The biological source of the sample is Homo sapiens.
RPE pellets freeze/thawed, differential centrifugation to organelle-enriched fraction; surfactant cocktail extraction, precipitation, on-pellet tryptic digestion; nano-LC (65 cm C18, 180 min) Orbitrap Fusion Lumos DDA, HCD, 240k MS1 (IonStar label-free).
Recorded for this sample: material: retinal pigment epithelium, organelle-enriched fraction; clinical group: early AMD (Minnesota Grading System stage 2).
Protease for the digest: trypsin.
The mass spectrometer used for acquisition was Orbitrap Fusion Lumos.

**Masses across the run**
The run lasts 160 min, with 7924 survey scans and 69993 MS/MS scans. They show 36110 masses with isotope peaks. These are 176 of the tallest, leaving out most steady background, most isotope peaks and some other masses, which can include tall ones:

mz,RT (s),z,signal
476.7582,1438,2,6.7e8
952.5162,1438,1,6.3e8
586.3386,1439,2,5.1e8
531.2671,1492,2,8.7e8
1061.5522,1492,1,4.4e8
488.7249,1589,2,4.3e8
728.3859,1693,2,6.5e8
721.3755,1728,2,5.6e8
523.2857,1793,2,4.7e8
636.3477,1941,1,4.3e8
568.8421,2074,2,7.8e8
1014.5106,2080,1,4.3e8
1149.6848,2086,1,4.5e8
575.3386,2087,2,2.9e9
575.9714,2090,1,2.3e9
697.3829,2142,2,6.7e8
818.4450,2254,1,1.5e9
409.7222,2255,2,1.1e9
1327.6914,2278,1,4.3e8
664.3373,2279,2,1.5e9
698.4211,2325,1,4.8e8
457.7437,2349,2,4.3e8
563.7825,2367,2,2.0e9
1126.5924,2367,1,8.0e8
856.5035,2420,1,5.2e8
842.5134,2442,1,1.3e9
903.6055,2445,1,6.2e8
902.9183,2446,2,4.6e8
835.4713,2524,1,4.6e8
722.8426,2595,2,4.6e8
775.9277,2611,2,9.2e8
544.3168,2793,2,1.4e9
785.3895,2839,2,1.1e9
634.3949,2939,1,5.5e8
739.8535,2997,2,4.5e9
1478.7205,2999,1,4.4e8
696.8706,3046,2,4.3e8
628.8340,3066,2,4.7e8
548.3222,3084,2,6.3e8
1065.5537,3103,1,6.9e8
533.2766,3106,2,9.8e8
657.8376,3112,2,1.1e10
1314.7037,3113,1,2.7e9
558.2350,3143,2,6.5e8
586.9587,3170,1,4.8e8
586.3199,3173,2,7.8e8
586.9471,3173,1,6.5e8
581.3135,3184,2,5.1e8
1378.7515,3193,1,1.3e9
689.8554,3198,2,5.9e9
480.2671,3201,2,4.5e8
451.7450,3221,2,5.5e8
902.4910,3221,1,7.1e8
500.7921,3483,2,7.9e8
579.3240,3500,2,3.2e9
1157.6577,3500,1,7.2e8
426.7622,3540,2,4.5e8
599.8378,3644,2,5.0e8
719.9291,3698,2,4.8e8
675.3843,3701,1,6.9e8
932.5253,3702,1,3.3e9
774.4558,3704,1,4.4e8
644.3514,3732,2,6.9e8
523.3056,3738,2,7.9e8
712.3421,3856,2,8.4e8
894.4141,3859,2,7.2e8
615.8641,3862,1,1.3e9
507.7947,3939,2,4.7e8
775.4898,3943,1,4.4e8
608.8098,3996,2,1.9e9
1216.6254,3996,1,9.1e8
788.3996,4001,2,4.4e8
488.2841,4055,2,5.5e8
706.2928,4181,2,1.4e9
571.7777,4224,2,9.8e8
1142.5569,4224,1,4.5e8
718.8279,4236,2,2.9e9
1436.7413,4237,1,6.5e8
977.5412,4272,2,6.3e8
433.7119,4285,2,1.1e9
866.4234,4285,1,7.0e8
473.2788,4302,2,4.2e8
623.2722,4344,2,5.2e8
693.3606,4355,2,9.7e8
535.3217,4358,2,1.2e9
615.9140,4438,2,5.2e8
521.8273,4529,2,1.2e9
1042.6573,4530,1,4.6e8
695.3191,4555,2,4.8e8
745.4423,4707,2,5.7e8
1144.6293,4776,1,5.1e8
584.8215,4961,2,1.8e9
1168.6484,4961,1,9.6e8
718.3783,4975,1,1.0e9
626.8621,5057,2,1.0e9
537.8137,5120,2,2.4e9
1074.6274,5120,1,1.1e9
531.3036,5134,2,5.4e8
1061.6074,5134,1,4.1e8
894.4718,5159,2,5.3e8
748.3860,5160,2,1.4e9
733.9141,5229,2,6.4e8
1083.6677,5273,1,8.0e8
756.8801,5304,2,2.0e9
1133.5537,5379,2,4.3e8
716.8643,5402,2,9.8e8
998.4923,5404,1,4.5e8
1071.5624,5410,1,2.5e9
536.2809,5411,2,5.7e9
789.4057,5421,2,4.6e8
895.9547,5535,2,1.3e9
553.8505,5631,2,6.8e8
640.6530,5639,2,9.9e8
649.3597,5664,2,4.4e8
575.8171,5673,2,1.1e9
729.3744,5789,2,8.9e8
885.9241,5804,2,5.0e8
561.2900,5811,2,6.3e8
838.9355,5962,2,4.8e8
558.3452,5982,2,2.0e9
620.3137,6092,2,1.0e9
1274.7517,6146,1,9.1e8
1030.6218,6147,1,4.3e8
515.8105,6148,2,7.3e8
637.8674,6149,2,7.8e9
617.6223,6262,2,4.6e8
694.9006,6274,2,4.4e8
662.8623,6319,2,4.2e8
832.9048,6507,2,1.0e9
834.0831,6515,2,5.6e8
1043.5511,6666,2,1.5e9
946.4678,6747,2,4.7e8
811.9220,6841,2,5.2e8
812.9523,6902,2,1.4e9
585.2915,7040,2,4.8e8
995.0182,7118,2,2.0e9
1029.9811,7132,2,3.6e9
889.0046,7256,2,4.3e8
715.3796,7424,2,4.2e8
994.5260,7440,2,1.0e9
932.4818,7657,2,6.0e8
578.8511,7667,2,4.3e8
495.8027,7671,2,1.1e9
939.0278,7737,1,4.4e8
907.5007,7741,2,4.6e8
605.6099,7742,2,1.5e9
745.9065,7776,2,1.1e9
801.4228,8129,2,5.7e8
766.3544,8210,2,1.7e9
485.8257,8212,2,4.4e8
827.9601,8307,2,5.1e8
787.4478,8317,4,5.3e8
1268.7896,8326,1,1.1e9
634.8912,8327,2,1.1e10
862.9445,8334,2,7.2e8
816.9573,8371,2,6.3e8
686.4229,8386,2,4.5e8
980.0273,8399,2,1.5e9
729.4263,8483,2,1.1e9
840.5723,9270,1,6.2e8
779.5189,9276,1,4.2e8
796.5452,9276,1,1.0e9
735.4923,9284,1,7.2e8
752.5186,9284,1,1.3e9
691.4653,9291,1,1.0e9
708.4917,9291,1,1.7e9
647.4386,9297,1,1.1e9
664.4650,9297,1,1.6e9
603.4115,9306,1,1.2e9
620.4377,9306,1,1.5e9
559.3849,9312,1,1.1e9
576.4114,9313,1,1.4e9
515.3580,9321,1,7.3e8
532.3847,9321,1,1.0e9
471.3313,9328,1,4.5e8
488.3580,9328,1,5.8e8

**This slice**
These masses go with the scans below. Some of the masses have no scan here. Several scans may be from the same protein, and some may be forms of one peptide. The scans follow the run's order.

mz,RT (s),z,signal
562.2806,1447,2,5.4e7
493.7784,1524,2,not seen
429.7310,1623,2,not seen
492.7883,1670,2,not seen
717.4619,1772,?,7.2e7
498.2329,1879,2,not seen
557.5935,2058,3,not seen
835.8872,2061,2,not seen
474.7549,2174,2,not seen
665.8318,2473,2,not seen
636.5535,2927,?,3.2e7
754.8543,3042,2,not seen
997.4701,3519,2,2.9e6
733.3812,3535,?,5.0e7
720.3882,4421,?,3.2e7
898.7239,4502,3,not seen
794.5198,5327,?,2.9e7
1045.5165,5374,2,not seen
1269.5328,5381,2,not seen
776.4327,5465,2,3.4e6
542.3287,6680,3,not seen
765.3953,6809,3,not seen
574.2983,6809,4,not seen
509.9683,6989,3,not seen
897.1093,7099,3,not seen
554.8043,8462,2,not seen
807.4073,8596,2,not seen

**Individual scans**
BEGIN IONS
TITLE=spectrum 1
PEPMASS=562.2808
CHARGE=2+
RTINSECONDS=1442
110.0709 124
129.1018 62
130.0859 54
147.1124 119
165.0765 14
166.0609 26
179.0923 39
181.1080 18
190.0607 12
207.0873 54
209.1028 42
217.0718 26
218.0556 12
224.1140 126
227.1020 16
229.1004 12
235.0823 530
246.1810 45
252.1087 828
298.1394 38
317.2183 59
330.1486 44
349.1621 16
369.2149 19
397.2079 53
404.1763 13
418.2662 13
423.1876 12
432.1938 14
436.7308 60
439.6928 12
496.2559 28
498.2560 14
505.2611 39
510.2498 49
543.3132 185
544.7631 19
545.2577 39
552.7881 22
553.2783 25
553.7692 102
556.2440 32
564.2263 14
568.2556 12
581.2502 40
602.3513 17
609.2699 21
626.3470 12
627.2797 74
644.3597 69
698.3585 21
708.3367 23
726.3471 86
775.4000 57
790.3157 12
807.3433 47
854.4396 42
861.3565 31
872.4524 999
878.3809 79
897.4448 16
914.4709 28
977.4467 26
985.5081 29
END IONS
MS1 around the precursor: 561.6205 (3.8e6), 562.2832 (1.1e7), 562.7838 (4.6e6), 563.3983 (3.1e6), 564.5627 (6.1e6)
Peptide call: NHPMTPEAVK
Conf.: 99%
Alternatives: n/a
From: Peroxisomal multifunctional enzyme type 2 (HSD17B4, P51659)
Fragment matches: 110.07 imm(H) | 129.10 y1-H2O | 130.09 y1-NH3 | 147.11 y1 | 224.11 a2 | 227.10 int(PE) | 229.10 int(PM) | 235.08 b2-NH3 | 246.18 y2 | 252.11 b2 | 298.14 int(PEA) | 317.22 y3 | 330.15 int(PMT) | 349.16 b3 | 397.21 int(PEAV) | 404.18 b7²⁺ | 436.73 y8²⁺ | 439.69 b8²⁺ | 496.26 y9-H2O²⁺ | 505.26 y9²⁺ | 543.31 y5 | 553.28 precursor-H2O²⁺ | 553.77 precursor-NH3²⁺ | 556.24 int(PMTPE) | 564.23 b5-NH3 | 581.25 b5 | 626.35 y6-H2O | 627.28 int(PMTPEA) | 644.36 y6 | 775.40 y7 | 790.32 b7-NH3 | 807.34 b7 | 854.44 y8-H2O | 861.36 b8-NH3 | 872.45 y8 | 878.38 b8 | 977.45 b9

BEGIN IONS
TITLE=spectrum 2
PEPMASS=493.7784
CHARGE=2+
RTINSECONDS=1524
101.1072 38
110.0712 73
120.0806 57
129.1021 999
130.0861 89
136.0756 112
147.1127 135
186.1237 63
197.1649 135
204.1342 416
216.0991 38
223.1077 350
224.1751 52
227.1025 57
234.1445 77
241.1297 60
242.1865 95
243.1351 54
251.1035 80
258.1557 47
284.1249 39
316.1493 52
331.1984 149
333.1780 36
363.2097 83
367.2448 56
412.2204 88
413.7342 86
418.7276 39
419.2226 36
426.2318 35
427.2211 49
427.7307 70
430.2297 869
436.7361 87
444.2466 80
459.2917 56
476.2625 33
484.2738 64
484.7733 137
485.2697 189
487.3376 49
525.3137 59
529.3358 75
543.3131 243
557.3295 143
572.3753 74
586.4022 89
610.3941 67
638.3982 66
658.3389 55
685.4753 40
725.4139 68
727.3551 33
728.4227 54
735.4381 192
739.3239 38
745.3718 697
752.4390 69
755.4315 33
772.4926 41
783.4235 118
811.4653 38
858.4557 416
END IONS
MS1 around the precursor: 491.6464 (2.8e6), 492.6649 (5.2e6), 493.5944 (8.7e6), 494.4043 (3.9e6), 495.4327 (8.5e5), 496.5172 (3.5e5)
Peptide call: KLSDIPEGK
Conf.: 99%
Alternatives: n/a
From: Cytochrome b-c1 complex subunit Rieske, mitochondrial (UQCRFS1, P47985) (or a close relative)
Fragment matches: 101.11 a1 | 129.10 y1-H2O | 130.09 y1-NH3 | 147.11 y1 | 186.12 y2-H2O | 204.13 y2 | 224.18 b2-H2O | 227.10 int(PE) | 242.19 b2 | 284.12 int(PEG) | 316.15 y3-NH3 | 333.18 y3 | 412.22 y4-H2O | 426.23 b4-H2O | 427.22 b4-NH3 | 430.23 y4 | 444.25 b4 | 484.77 precursor-H2O²⁺ | 485.27 precursor-NH3²⁺ | 529.34 a5 | 543.31 y5 | 557.33 b5 | 658.34 y6 | 727.36 y7-H2O | 745.37 y7 | 755.43 a7 | 783.42 b7 | 858.46 y8

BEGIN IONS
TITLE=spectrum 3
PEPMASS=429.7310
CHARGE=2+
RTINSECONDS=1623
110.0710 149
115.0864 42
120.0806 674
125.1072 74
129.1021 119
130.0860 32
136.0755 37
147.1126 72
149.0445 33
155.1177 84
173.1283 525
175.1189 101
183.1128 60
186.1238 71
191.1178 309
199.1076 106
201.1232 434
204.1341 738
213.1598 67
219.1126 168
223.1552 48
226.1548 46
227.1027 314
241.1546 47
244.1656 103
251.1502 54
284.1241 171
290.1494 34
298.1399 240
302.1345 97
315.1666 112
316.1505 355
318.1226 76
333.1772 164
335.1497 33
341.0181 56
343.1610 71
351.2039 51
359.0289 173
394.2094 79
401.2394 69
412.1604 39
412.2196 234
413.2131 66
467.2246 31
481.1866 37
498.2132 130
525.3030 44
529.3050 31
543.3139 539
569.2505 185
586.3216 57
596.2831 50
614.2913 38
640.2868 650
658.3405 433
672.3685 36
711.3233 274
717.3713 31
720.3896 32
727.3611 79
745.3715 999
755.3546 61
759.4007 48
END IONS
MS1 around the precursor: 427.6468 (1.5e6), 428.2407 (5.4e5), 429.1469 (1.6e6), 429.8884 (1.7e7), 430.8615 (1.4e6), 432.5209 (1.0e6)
Compared with scan 2, the neutral mass is about 128.09 Da lighter. The peaks in common include scan 2's y1, y2, y3, y5, y6 and y7. Moved by the same mass: that scan's b4 to 316.15 (b3 here).
Peptide call: LSDIPEGK
Conf.: 99%
Alternatives: n/a
From: Cytochrome b-c1 complex subunit Rieske, mitochondrial (UQCRFS1, P47985) (or a close relative)
Fragment matches: 129.10 y1-H2O | 130.09 y1-NH3 | 147.11 y1 | 173.13 a2 | 183.11 b2-H2O | 186.12 y2-H2O | 199.11 int(PE-CO) | 201.12 b2 | 204.13 y2 | 227.10 int(PE) | 284.12 int(PEG) | 298.14 b3-H2O | 315.17 y3-H2O | 316.15 b3 | 333.18 y3 | 412.22 y4-H2O | 525.30 y5-H2O | 543.31 y5 | 658.34 y6 | 727.36 y7-H2O | 745.37 y7

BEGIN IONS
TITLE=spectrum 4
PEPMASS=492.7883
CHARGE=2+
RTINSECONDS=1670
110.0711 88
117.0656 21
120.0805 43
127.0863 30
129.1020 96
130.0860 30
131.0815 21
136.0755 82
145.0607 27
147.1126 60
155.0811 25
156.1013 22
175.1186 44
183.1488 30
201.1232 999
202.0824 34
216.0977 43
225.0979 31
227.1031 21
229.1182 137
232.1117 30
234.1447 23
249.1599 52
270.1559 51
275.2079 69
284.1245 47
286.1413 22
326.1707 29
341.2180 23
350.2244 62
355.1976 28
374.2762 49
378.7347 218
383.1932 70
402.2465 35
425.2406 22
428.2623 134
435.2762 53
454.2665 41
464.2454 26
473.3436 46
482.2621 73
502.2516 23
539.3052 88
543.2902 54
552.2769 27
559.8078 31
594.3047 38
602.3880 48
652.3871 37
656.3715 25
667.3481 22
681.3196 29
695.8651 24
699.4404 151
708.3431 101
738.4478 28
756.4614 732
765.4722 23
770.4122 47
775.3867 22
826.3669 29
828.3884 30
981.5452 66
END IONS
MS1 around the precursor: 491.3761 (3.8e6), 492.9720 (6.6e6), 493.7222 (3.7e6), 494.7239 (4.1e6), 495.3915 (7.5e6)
Peptide call: DIGPEVVKK
Conf.: 99%
Alternatives: n/a
From: Peroxisomal multifunctional enzyme type 2 (HSD17B4, P51659)
Fragment matches: 127.09 int(GP-CO) | 129.10 y1-H2O | 130.09 y1-NH3 | 147.11 y1 | 155.08 int(GP) | 201.12 a2 | 227.10 int(PE) | 229.12 b2 | 275.21 y2 | 284.12 int(GPE) | 286.14 b3 | 326.17 int(PEV) | 341.22 y6-H2O²⁺ | 350.22 y6²⁺ | 355.20 a4 | 374.28 y3 | 378.73 y7²⁺ | 383.19 b4 | 425.24 int(PEVV) | 435.28 y8²⁺ | 473.34 y4 | 602.39 y5 | 699.44 y6 | 738.45 y7-H2O | 756.46 y7

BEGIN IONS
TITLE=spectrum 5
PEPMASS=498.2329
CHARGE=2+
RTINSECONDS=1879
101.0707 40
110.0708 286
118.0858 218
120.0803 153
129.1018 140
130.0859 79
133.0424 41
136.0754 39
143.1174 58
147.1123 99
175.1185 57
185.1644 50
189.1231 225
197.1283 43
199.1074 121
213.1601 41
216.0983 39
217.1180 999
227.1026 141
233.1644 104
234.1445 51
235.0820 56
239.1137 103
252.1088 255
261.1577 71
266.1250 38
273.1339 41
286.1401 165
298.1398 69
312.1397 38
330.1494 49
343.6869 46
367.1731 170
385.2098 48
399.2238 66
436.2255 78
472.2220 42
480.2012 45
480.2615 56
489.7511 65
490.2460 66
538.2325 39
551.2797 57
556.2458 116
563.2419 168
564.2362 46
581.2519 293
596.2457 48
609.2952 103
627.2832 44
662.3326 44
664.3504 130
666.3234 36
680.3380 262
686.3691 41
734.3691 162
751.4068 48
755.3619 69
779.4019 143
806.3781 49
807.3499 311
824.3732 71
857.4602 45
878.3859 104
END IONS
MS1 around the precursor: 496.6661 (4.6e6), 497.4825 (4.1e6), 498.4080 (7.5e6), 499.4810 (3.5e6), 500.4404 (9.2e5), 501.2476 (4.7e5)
Against scan 1, this peptide measures about 128.10 Da lighter. Shared peaks include scan 1's b2, b5, b7 and b8. Shifted by that mass: scan 1's y2 to 118.09 (y1 here), y3 to 189.12 (y2 here).
Peptide call: NHPMTPEAV
Conf.: 98%
Alternatives: n/a
From: Peroxisomal multifunctional enzyme type 2 (HSD17B4, P51659)
Fragment matches: 110.07 imm(H) | 118.09 y1 | 189.12 y2 | 235.08 b2-NH3 | 252.11 b2 | 298.14 int(PEA) | 312.14 int(PMT-H2O) | 330.15 int(PMT) | 480.20 b4 | 556.25 int(PMTPE) | 563.24 b5-H2O | 581.25 b5 | 627.28 int(PMTPEA) | 807.35 b7 | 878.39 b8

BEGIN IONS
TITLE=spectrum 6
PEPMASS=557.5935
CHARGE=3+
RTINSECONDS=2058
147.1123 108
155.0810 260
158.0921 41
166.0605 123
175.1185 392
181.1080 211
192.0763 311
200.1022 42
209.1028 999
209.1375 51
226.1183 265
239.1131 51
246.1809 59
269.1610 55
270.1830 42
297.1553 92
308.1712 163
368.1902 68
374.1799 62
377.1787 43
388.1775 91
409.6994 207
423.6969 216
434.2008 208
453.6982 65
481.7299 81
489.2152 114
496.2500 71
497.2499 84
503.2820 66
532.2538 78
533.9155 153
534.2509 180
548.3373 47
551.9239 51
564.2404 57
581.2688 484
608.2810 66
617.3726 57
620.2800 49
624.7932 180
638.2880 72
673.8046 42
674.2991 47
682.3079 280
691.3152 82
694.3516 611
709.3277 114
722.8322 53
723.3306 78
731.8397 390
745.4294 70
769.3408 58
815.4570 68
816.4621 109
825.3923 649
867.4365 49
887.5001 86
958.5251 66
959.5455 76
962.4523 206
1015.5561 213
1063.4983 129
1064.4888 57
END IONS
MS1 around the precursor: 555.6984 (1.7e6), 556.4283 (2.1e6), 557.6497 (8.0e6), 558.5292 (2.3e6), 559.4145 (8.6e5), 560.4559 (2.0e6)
Peptide call: AHVDGQTHMLFGSDR
Conf.: 99%
Alternatives: n/a
From: Glutathione S-transferase kappa 1 (GSTK1, Q9Y2Q3)
Fragment matches: 158.09 y1-NH3 | 175.12 y1 | 181.11 a2 | 209.10 b2 | 239.11 int(TH) | 308.17 b3 | 377.18 y3 | 423.70 b8²⁺ | 434.20 y4 | 481.73 y8²⁺ | 489.22 b9²⁺ | 532.25 y9²⁺ | 533.92 y14³⁺ | 534.25 y14³⁺+i | 551.92 precursor-NH3³⁺ | 564.24 y5-NH3 | 581.27 y5 | 608.28 b6 | 624.79 y11²⁺ | 682.31 y12²⁺ | 691.32 b13²⁺ | 694.35 y6 | 709.33 b7 | 722.83 y13-H2O²⁺ | 723.33 y13-NH3²⁺ | 731.84 y13²⁺ | 825.39 y7 | 962.45 y8 | 1063.50 y9

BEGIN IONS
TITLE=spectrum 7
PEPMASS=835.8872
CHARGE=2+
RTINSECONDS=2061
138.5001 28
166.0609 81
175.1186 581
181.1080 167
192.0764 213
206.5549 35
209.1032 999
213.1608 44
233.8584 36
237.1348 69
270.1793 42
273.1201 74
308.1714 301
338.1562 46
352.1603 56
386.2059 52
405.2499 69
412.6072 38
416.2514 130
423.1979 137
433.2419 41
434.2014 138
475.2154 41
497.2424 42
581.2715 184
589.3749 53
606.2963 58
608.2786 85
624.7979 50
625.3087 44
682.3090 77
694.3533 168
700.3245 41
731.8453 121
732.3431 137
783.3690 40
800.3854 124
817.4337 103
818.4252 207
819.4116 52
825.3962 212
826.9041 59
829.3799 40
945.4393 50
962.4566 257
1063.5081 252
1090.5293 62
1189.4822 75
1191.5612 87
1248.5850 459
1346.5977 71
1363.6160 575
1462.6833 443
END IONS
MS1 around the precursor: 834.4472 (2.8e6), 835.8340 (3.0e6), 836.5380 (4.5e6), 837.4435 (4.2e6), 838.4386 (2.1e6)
Same neutral mass as scan 6, at another charge and at about the same time. Recurring here: scan 6's y5, y6, y7, y8, y9, y11²⁺, y12²⁺ and y13²⁺.
Peptide call: AHVDGQTHMLFGSDR
Conf.: 99%
Alternatives: n/a
From: Glutathione S-transferase kappa 1 (GSTK1, Q9Y2Q3)
Fragment matches: 175.12 y1 | 181.11 a2 | 209.10 b2 | 237.13 int(HV) | 273.12 y2-NH3 | 308.17 b3 | 352.16 int(HVD) | 423.20 b4 | 434.20 y4 | 581.27 y5 | 608.28 b6 | 624.80 y11²⁺ | 682.31 y12²⁺ | 694.35 y6 | 731.85 y13²⁺ | 732.34 y13²⁺+i | 800.39 y14²⁺ | 825.40 y7 | 945.44 y8-NH3 | 962.46 y8 | 1063.51 y9 | 1090.53 b10 | 1191.56 y10 | 1248.59 y11 | 1346.60 y12-NH3 | 1363.62 y12 | 1462.68 y13

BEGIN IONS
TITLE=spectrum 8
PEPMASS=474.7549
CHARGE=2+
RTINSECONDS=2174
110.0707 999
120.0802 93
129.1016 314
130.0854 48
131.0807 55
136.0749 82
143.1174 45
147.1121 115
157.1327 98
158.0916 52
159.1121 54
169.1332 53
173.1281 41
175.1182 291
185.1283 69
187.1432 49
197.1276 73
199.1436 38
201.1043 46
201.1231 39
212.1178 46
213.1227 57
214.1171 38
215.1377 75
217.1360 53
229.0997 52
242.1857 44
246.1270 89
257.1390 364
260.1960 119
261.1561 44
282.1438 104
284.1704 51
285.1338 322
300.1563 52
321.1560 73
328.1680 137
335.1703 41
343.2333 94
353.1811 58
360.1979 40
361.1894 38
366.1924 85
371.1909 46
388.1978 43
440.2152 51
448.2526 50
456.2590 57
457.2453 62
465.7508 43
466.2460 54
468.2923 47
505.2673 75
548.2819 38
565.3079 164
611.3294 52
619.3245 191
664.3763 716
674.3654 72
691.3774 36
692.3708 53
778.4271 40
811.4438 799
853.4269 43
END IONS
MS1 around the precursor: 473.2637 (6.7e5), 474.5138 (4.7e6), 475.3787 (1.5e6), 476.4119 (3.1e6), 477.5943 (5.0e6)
Peptide call: HFVNLYR
Conf.: 99%
Alternatives: n/a
From: 2-oxoglutarate and iron-dependent oxygenase domain-containing protein 3 (OGFOD3, Q6PK18)
Fragment matches: 110.07 imm(H) | 120.08 imm(F) | 136.07 imm(Y) | 158.09 y1-NH3 | 175.12 y1 | 214.12 int(VN) | 257.14 a2 | 285.13 b2 | 321.16 y2-NH3 | 366.19 b3-H2O | 465.75 precursor-H2O²⁺ | 466.25 precursor-NH3²⁺ | 548.28 y4-NH3 | 565.31 y4 | 611.33 b5 | 664.38 y5 | 811.44 y6

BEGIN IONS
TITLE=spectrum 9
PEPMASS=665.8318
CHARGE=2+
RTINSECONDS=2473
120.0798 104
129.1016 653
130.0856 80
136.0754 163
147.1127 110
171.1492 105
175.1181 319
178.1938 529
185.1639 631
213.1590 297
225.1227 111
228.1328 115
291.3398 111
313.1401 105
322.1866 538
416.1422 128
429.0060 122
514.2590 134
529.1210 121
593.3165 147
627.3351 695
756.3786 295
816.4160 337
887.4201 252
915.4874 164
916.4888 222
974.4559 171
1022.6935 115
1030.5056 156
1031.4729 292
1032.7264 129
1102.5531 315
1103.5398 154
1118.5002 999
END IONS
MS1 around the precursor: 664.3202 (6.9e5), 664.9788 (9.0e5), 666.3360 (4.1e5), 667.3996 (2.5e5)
Peptide call: VLSGSMEPAFHR
Conf.: 99%
Alternatives: n/a
From: Signal peptidase complex catalytic subunit SEC11A (SEC11A, P67812) (or a close relative)
Fragment matches: 120.08 imm(F) | 175.12 y1 | 185.16 a2 | 213.16 b2 | 627.34 y5 | 756.38 y6 | 887.42 y7 | 974.46 y8 | 1031.47 y9 | 1118.50 y10

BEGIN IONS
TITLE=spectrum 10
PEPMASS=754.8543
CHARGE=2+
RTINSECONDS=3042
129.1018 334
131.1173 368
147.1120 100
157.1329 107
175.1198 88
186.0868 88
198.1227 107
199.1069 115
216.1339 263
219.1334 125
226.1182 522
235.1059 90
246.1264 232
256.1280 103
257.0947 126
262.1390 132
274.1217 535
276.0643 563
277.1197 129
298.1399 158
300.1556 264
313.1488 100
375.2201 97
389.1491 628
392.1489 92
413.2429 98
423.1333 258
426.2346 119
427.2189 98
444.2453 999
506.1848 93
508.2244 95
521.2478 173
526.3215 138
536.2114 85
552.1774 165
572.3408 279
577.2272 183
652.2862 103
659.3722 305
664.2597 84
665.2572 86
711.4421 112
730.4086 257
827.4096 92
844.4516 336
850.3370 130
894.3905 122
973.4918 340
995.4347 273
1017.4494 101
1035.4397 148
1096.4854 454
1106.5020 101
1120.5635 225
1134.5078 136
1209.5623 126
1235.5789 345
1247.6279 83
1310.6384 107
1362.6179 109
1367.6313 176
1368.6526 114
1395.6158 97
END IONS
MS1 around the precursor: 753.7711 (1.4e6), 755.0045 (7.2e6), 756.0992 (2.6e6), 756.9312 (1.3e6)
Peptide call: IC[Carbamidomethyl]DFENASKPQSI
Conf.: 99%
Alternatives: n/a
From: Peroxisomal multifunctional enzyme type 2 (HSD17B4, P51659)
Fragment matches: 186.09 int(NA) | 198.12 int(PQ-CO) | 216.13 int(SK) | 219.13 y2 | 226.12 int(PQ) | 246.13 a2 | 274.12 b2 | 276.06 int(C[Carbamidomethyl]D) | 277.12 int(FE) | 313.15 int(PQS) | 389.15 b3 | 423.13 int(C[Carbamidomethyl]DF) | 426.23 y4-H2O | 427.22 y4-NH3 | 444.25 y4 | 506.18 int(DFEN) | 508.22 a4 | 536.21 b4 | 552.18 int(C[Carbamidomethyl]DFE) | 572.34 y5 | 659.37 y6 | 665.26 b5 | 730.41 y7 | 844.45 y8 | 850.34 b7 | 973.49 y9 | 1120.56 y10 | 1235.58 y11 | 1395.62 y12

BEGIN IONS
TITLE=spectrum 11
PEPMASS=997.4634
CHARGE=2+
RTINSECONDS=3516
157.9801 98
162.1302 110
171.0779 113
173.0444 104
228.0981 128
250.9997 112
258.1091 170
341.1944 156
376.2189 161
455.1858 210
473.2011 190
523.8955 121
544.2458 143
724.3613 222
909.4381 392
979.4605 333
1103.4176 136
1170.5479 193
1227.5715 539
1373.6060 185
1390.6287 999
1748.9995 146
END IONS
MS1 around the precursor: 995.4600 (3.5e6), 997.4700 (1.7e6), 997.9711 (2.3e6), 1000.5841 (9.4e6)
Peptide call: TSSASGIYGNFGQANYSAAK
Conf.: 90%
Alternatives: n/a
From: Peroxisomal multifunctional enzyme type 2 (HSD17B4, P51659)
Fragment matches: 171.08 b2-H2O | 258.11 b3-H2O | 376.22 y4 | 473.20 b6-H2O | 724.36 y7 | 909.44 y9 | 1170.55 y11 | 1227.57 y12 | 1373.61 y13-NH3 | 1390.63 y13

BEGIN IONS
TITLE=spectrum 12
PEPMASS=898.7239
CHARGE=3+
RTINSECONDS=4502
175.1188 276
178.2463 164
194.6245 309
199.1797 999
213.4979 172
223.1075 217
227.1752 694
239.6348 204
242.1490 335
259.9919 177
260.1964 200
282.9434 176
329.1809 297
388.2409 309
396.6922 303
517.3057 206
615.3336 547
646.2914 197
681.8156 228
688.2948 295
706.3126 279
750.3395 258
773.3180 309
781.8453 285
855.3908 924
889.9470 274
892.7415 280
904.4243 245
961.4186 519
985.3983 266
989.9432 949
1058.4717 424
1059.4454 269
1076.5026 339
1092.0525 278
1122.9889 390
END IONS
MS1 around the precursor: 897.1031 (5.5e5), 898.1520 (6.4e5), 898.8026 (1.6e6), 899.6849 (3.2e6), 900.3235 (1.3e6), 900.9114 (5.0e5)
Peptide call: SYQAEHGPDFPWSVGEDMSADGRR
Conf.: 90%
Alternatives: n/a
From: Phosphatidylserine lipase ABHD16A (ABHD16A, O95870)
Fragment matches: 175.12 y1 | 194.62 y3²⁺ | 223.11 a2 | 388.24 y3 | 396.69 y7²⁺ | 773.32 b7 | 781.85 y14²⁺ | 855.39 y15²⁺ | 961.42 y17²⁺ | 985.40 b9 | 989.94 y18²⁺ | 1058.47 y19²⁺ | 1122.99 y20²⁺

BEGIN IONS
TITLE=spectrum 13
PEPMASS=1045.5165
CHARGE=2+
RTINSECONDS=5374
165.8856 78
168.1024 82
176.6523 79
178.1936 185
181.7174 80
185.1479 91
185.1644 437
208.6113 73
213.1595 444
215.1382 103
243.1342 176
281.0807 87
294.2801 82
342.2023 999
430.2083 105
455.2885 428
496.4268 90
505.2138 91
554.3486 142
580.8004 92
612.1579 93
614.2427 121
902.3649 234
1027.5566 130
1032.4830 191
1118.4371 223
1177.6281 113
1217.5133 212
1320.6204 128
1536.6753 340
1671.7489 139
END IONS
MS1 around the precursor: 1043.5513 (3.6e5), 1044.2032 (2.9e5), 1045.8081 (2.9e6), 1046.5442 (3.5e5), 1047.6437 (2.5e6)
Peptide call: VIEIVTDC[Carbamidomethyl]KPNGETDISSI
Conf.: 90%
Alternatives: n/a
From: Alpha-catulin (CTNNAL1, Q9UBT7)
Fragment matches: 185.16 a2 | 213.16 b2 | 215.14 int(IE-CO) | 243.13 int(IE) | 342.20 b3 | 455.29 b4 | 554.35 b5 | 580.80 y11²⁺ | 614.24 int(PNGETD) | 1032.48 y10 | 1320.62 y12 | 1536.68 y14

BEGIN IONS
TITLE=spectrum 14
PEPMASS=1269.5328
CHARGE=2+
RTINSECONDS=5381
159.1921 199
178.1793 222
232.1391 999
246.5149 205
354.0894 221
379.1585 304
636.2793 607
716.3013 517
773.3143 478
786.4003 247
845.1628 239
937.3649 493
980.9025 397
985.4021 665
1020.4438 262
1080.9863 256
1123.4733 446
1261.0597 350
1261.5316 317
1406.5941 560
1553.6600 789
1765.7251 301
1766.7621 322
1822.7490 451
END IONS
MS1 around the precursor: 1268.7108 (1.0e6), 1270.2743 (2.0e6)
Against scan 12, the neutral mass is about 156.10 Da lighter. The peaks in common include that scan's b7 and b9. Moved by the same mass: scan 12's y3 to 232.14 (y2 here).
Peptide call: SYQAEHGPDFPWSVGEDMSADGR
Conf.: 90%
Alternatives: n/a
From: Phosphatidylserine lipase ABHD16A (ABHD16A, O95870)
Fragment matches: 232.14 y2 | 379.16 b3 | 636.28 y6 | 716.30 b6 | 773.31 b7 | 937.36 y9 | 985.40 b9 | 1123.47 y11 | 1406.59 y13 | 1553.66 y14 | 1765.73 y16 | 1822.75 y17

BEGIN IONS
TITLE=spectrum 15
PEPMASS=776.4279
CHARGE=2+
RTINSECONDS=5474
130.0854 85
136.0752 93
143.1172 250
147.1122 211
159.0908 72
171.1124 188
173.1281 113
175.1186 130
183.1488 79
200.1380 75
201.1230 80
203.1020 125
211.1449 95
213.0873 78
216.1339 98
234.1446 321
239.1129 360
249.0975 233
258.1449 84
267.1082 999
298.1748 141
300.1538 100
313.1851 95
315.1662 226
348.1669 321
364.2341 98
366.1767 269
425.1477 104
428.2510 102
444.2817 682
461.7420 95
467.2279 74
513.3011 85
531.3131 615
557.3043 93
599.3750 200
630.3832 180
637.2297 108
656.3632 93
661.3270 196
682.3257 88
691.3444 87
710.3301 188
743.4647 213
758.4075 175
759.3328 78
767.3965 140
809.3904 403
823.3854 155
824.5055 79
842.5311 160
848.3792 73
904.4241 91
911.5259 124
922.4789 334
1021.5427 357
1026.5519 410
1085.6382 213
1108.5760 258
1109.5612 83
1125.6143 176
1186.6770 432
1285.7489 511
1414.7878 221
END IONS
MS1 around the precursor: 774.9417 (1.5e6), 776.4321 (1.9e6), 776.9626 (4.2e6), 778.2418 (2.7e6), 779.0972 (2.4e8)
Peptide call: HEVTGWVLVSPLSK
Conf.: 99%
Alternatives: n/a
From: Insulin-like growth factor-binding protein 7 (IGFBP7, Q16270)
Fragment matches: 130.09 y1-NH3 | 147.11 y1 | 159.09 imm(W) | 173.13 int(VT-CO) | 183.15 int(PL-CO) | 201.12 int(VT) | 211.14 int(PL) | 216.13 y2-H2O | 234.14 y2 | 239.11 a2 | 249.10 b2-H2O | 258.14 int(VTG) | 267.11 b2 | 298.17 int(SPL) | 348.17 b3-H2O | 366.18 b3 | 444.28 y4 | 461.74 b8²⁺ | 467.23 b4 | 513.30 y5-H2O | 531.31 y5 | 630.38 y6 | 682.33 a6 | 710.33 b6 | 743.46 y7 | 809.39 b7 | 842.53 y8 | 922.48 b8 | 1021.54 b9 | 1085.64 y10 | 1108.58 b10 | 1186.68 y11 | 1285.75 y12 | 1414.79 y13

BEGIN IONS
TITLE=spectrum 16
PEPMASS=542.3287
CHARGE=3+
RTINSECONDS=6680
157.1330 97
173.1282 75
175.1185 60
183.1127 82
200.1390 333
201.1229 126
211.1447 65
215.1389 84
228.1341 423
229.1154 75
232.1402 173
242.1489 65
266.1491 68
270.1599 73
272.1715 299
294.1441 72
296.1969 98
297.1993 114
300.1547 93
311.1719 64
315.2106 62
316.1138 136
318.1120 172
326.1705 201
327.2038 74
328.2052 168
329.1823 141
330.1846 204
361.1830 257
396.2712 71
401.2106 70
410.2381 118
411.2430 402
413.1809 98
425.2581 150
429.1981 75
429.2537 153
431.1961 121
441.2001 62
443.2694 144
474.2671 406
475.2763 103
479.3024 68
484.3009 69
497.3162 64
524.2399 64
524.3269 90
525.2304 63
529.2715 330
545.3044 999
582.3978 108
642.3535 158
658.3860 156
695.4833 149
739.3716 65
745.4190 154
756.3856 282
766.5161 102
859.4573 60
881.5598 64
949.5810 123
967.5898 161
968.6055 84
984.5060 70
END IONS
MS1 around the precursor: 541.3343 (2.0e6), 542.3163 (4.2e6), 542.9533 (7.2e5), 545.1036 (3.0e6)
Peptide call: KLGLLGLANSLAIEGR
Conf.: 99%
Alternatives: n/a
From: Peroxisomal multifunctional enzyme type 2 (HSD17B4, P51659)
Fragment matches: 175.12 y1 | 232.14 y2 | 242.15 int(GLA) | 300.15 int(IEG) | 361.18 y3 | 474.27 y4 | 484.30 b10²⁺ | 545.30 y5 | 582.40 b6 | 658.39 y6 | 695.48 b7 | 745.42 y7 | 766.52 b8 | 859.46 y8 | 949.58 b10-H2O | 967.59 b10

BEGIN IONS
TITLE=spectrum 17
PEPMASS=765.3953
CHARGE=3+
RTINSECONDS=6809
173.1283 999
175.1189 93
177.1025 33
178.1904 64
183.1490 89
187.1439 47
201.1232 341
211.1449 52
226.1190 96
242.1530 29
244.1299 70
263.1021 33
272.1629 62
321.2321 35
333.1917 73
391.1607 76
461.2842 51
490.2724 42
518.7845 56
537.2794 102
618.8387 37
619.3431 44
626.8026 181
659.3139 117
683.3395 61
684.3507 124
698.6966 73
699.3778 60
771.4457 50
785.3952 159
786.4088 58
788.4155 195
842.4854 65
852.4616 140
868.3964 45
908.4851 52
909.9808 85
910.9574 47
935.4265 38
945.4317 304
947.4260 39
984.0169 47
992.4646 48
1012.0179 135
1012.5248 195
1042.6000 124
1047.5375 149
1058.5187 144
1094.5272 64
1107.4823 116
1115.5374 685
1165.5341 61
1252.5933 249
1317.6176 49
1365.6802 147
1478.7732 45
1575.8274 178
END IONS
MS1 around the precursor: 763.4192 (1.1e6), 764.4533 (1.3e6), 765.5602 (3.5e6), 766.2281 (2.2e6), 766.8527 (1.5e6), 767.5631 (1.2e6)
Peptide call: SLAGFDKPILHGLC[Carbamidomethyl]TFGFSAR
Conf.: 99%
Alternatives: n/a
From: Peroxisomal multifunctional enzyme type 2 (HSD17B4, P51659)
Fragment matches: 173.13 a2 | 175.12 y1 | 183.15 int(PI-CO) | 201.12 b2 | 211.14 int(PI) | 242.15 int(LAG) | 244.13 int(DK) | 263.10 int(FD) | 272.16 b3 | 333.19 y3 | 391.16 int(AGFD) | 537.28 y5 | 618.84 b12²⁺ | 619.34 b12²⁺+i | 626.80 y11²⁺ | 683.34 y12²⁺ | 684.35 y6 | 698.70 y19³⁺ | 785.40 y7 | 788.42 y14²⁺ | 852.46 y15²⁺ | 909.98 y16²⁺ | 945.43 y8 | 1012.02 y18²⁺ | 1012.52 y18²⁺+i | 1042.60 b10 | 1047.54 y19²⁺ | 1058.52 y9 | 1115.54 y10 | 1252.59 y11 | 1365.68 y12 | 1478.77 y13 | 1575.83 y14

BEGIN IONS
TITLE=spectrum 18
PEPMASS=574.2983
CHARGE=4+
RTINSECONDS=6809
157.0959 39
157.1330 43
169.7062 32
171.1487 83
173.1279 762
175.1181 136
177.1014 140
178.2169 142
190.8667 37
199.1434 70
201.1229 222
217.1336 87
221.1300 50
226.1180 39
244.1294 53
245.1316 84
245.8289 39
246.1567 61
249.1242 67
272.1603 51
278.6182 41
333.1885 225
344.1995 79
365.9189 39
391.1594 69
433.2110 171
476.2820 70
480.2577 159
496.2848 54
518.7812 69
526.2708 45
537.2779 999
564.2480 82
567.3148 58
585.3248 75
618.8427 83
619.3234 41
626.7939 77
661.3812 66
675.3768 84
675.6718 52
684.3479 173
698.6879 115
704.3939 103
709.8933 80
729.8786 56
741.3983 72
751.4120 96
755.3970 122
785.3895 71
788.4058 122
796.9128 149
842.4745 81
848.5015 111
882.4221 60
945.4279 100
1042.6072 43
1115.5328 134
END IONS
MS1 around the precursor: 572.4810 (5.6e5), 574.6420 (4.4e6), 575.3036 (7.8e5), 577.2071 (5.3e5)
Same neutral mass as scan 17, in a different charge state and at about the same time. Recurring here: scan 17's y5, y6, y7, y8, y10, y11²⁺, y14²⁺ and y19³⁺.
Peptide call: SLAGFDKPILHGLC[Carbamidomethyl]TFGFSAR
Conf.: 99%
Alternatives: n/a
From: Peroxisomal multifunctional enzyme type 2 (HSD17B4, P51659)
Fragment matches: 173.13 a2 | 175.12 y1 | 201.12 b2 | 221.13 int(TF-CO) | 244.13 int(DK) | 246.16 y2 | 249.12 int(TF) | 272.16 b3 | 333.19 y3 | 391.16 int(AGFD) | 480.26 y4 | 537.28 y5 | 618.84 b12²⁺ | 626.79 y11²⁺ | 675.38 b13²⁺ | 684.35 y6 | 698.69 y19³⁺ | 755.40 b14²⁺ | 785.39 y7 | 788.41 y14²⁺ | 796.91 b15-H2O²⁺ | 945.43 y8 | 1042.61 b10 | 1115.53 y10

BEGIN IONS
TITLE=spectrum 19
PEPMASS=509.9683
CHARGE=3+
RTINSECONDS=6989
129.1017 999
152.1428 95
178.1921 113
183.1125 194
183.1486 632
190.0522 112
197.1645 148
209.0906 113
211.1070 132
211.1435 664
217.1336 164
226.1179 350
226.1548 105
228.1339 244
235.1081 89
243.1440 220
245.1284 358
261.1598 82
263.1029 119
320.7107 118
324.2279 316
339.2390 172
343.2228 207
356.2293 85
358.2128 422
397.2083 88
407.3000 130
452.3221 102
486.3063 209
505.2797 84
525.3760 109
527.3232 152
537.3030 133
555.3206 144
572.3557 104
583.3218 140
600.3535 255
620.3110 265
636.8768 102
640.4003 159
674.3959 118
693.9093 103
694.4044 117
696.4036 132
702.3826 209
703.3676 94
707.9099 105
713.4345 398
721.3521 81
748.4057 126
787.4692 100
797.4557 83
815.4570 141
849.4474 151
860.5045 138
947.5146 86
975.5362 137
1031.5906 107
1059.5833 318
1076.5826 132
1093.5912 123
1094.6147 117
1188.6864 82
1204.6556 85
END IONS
Peptide call: no reliable match

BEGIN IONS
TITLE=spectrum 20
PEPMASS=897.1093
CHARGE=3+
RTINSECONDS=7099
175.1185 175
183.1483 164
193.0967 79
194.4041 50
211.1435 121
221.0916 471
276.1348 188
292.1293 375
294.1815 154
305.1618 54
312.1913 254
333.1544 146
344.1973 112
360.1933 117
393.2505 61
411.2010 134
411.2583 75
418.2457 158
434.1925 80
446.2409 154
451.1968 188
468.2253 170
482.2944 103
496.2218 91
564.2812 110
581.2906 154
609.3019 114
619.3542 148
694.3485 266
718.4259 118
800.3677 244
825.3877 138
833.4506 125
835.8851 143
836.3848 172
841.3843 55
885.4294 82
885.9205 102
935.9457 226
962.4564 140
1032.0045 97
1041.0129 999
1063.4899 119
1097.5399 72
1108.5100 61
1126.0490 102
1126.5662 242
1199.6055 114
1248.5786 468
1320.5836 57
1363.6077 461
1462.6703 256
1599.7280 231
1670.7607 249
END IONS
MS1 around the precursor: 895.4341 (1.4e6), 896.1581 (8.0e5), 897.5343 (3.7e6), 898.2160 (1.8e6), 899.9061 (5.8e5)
Against scan 7, this peptide measures about 1018.55 Da heavier. The peaks in common include scan 7's y6, y7, y8, y9, y11, y12, y13 and y14²⁺.
Peptide call: YGAFGLPITVAHVDGQTHMLFGSDR
Conf.: 99%
Alternatives: n/a
From: Glutathione S-transferase kappa 1 (GSTK1, Q9Y2Q3)
Fragment matches: 175.12 y1 | 183.15 int(LP-CO) | 193.10 a2 | 211.14 int(LP) | 221.09 b2 | 276.13 int(GAF) | 292.13 b3 | 294.18 int(PIT-H2O) | 312.19 int(PIT) | 333.15 int(GAFG) | 411.26 int(PITV) | 434.19 y4 | 468.23 a5 | 482.29 int(PITVA) | 496.22 b5 | 609.30 b6 | 619.35 int(PITVAH) | 694.35 y6 | 800.37 y14²⁺ | 825.39 y7 | 835.89 y15²⁺ | 836.38 y15²⁺+i | 885.43 y16²⁺ | 935.95 y17²⁺ | 962.46 y8 | 1032.00 y19-H2O²⁺ | 1041.01 y19²⁺ | 1063.49 y9 | 1097.54 y20²⁺ | 1126.05 y21²⁺ | 1199.61 y22²⁺ | 1248.58 y11 | 1363.61 y12 | 1462.67 y13 | 1599.73 y14 | 1670.76 y15

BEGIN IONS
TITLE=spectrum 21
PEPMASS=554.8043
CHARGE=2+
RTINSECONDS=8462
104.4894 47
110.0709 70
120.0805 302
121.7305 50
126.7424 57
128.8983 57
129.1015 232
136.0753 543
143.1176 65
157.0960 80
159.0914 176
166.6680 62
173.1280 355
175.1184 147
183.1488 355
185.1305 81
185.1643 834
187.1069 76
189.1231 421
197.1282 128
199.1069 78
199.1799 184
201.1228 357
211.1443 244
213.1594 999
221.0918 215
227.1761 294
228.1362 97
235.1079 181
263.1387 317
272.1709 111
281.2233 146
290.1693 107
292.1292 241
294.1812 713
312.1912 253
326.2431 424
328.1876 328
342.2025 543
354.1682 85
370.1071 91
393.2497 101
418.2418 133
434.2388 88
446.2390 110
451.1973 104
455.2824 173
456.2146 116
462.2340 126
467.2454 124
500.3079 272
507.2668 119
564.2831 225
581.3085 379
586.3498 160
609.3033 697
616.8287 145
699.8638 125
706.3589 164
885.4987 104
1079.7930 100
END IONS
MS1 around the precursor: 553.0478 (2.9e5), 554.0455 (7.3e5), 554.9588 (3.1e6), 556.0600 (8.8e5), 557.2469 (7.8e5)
Compared with scan 20, the neutral mass is about 1580.71 Da lighter. Recurring here: scan 20's b2, b3 and b6.
Peptide call: YGAFGLPITVA
Conf.: 99%
Alternatives: n/a
From: Glutathione S-transferase kappa 1 (GSTK1, Q9Y2Q3)
Fragment matches: 120.08 imm(F) | 136.08 imm(Y) | 189.12 y2 | 221.09 b2 | 290.17 y3 | 292.13 b3 | 294.18 int(PIT-H2O) | 312.19 int(PIT) | 500.31 y5 | 581.31 a6 | 609.30 b6 | 706.36 b7

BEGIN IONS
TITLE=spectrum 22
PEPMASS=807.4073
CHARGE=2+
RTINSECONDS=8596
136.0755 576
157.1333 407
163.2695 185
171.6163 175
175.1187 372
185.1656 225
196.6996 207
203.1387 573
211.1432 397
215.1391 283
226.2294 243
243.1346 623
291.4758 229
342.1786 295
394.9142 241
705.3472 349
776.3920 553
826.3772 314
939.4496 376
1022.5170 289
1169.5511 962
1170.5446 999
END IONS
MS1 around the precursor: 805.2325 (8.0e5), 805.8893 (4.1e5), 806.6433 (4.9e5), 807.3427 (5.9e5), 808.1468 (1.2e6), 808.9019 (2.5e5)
Peptide call: LPPFSYAYTELEAI
Conf.: 90%
Alternatives: n/a
From: Peroxisomal multifunctional enzyme type 2 (HSD17B4, P51659)
Fragment matches: 136.08 imm(Y) | 203.14 y2 | 211.14 b2 | 215.14 int(EL-CO) | 243.13 int(EL) | 342.18 int(PPF) | 705.35 b6 | 776.39 b7 | 939.45 b8 | 1022.52 b9-H2O | 1169.55 b10 | 1170.54 b10+i

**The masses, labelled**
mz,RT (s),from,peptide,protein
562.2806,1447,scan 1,NHPMTPEAVK,HSD17B4
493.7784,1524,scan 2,KLSDIPEGK,UQCRFS1 (or a close relative)
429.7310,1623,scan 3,LSDIPEGK,UQCRFS1 (or a close relative)
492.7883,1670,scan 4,DIGPEVVKK,HSD17B4
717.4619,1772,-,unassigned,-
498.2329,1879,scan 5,NHPMTPEAV,HSD17B4
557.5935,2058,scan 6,AHVDGQTHMLFGSDR,GSTK1
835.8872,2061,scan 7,AHVDGQTHMLFGSDR,GSTK1
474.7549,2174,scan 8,HFVNLYR,OGFOD3
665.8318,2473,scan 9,VLSGSMEPAFHR,SEC11A (or a close relative)
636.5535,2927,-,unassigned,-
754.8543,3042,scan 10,IC[Carbamidomethyl]DFENASKPQSI,HSD17B4
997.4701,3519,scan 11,TSSASGIYGNFGQANYSAAK,HSD17B4
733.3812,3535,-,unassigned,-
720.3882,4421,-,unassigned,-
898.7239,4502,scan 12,SYQAEHGPDFPWSVGEDMSADGRR,ABHD16A
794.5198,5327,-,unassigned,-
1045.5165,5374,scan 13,VIEIVTDC[Carbamidomethyl]KPNGETDISSI,CTNNAL1
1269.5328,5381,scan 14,SYQAEHGPDFPWSVGEDMSADGR,ABHD16A
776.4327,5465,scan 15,HEVTGWVLVSPLSK,IGFBP7
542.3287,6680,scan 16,KLGLLGLANSLAIEGR,HSD17B4
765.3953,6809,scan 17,SLAGFDKPILHGLC[Carbamidomethyl]TFGFSAR,HSD17B4
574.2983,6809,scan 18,SLAGFDKPILHGLC[Carbamidomethyl]TFGFSAR,HSD17B4
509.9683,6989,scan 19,unassigned,-
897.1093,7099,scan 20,YGAFGLPITVAHVDGQTHMLFGSDR,GSTK1
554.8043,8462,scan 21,YGAFGLPITVA,GSTK1
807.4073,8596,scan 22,LPPFSYAYTELEAI,HSD17B4

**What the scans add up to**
- Scans 1, 4, 5, 10, 11, 16, 17, 18 and 22: 8 peptides of Peroxisomal multifunctional enzyme type 2 (HSD17B4, P51659). These scans cover residues 149-183, 261-270, 276-288, 332-345, 522-542 and 637-645 of its 736 residues.
- Scans 2 and 3: 2 peptides of Cytochrome b-c1 complex subunit Rieske, mitochondrial (UQCRFS1, P47985). These scans cover residues 155-163 of its 274 residues. Each could also come from a close relative.
- Scans 6, 7, 20 and 21: 3 peptides of Glutathione S-transferase kappa 1 (GSTK1, Q9Y2Q3). These scans cover residues 178-202 of its 226 residues.
- Scans 12 and 14: 2 peptides of Phosphatidylserine lipase ABHD16A (ABHD16A, O95870). These scans cover residues 502-525 of its 558 residues.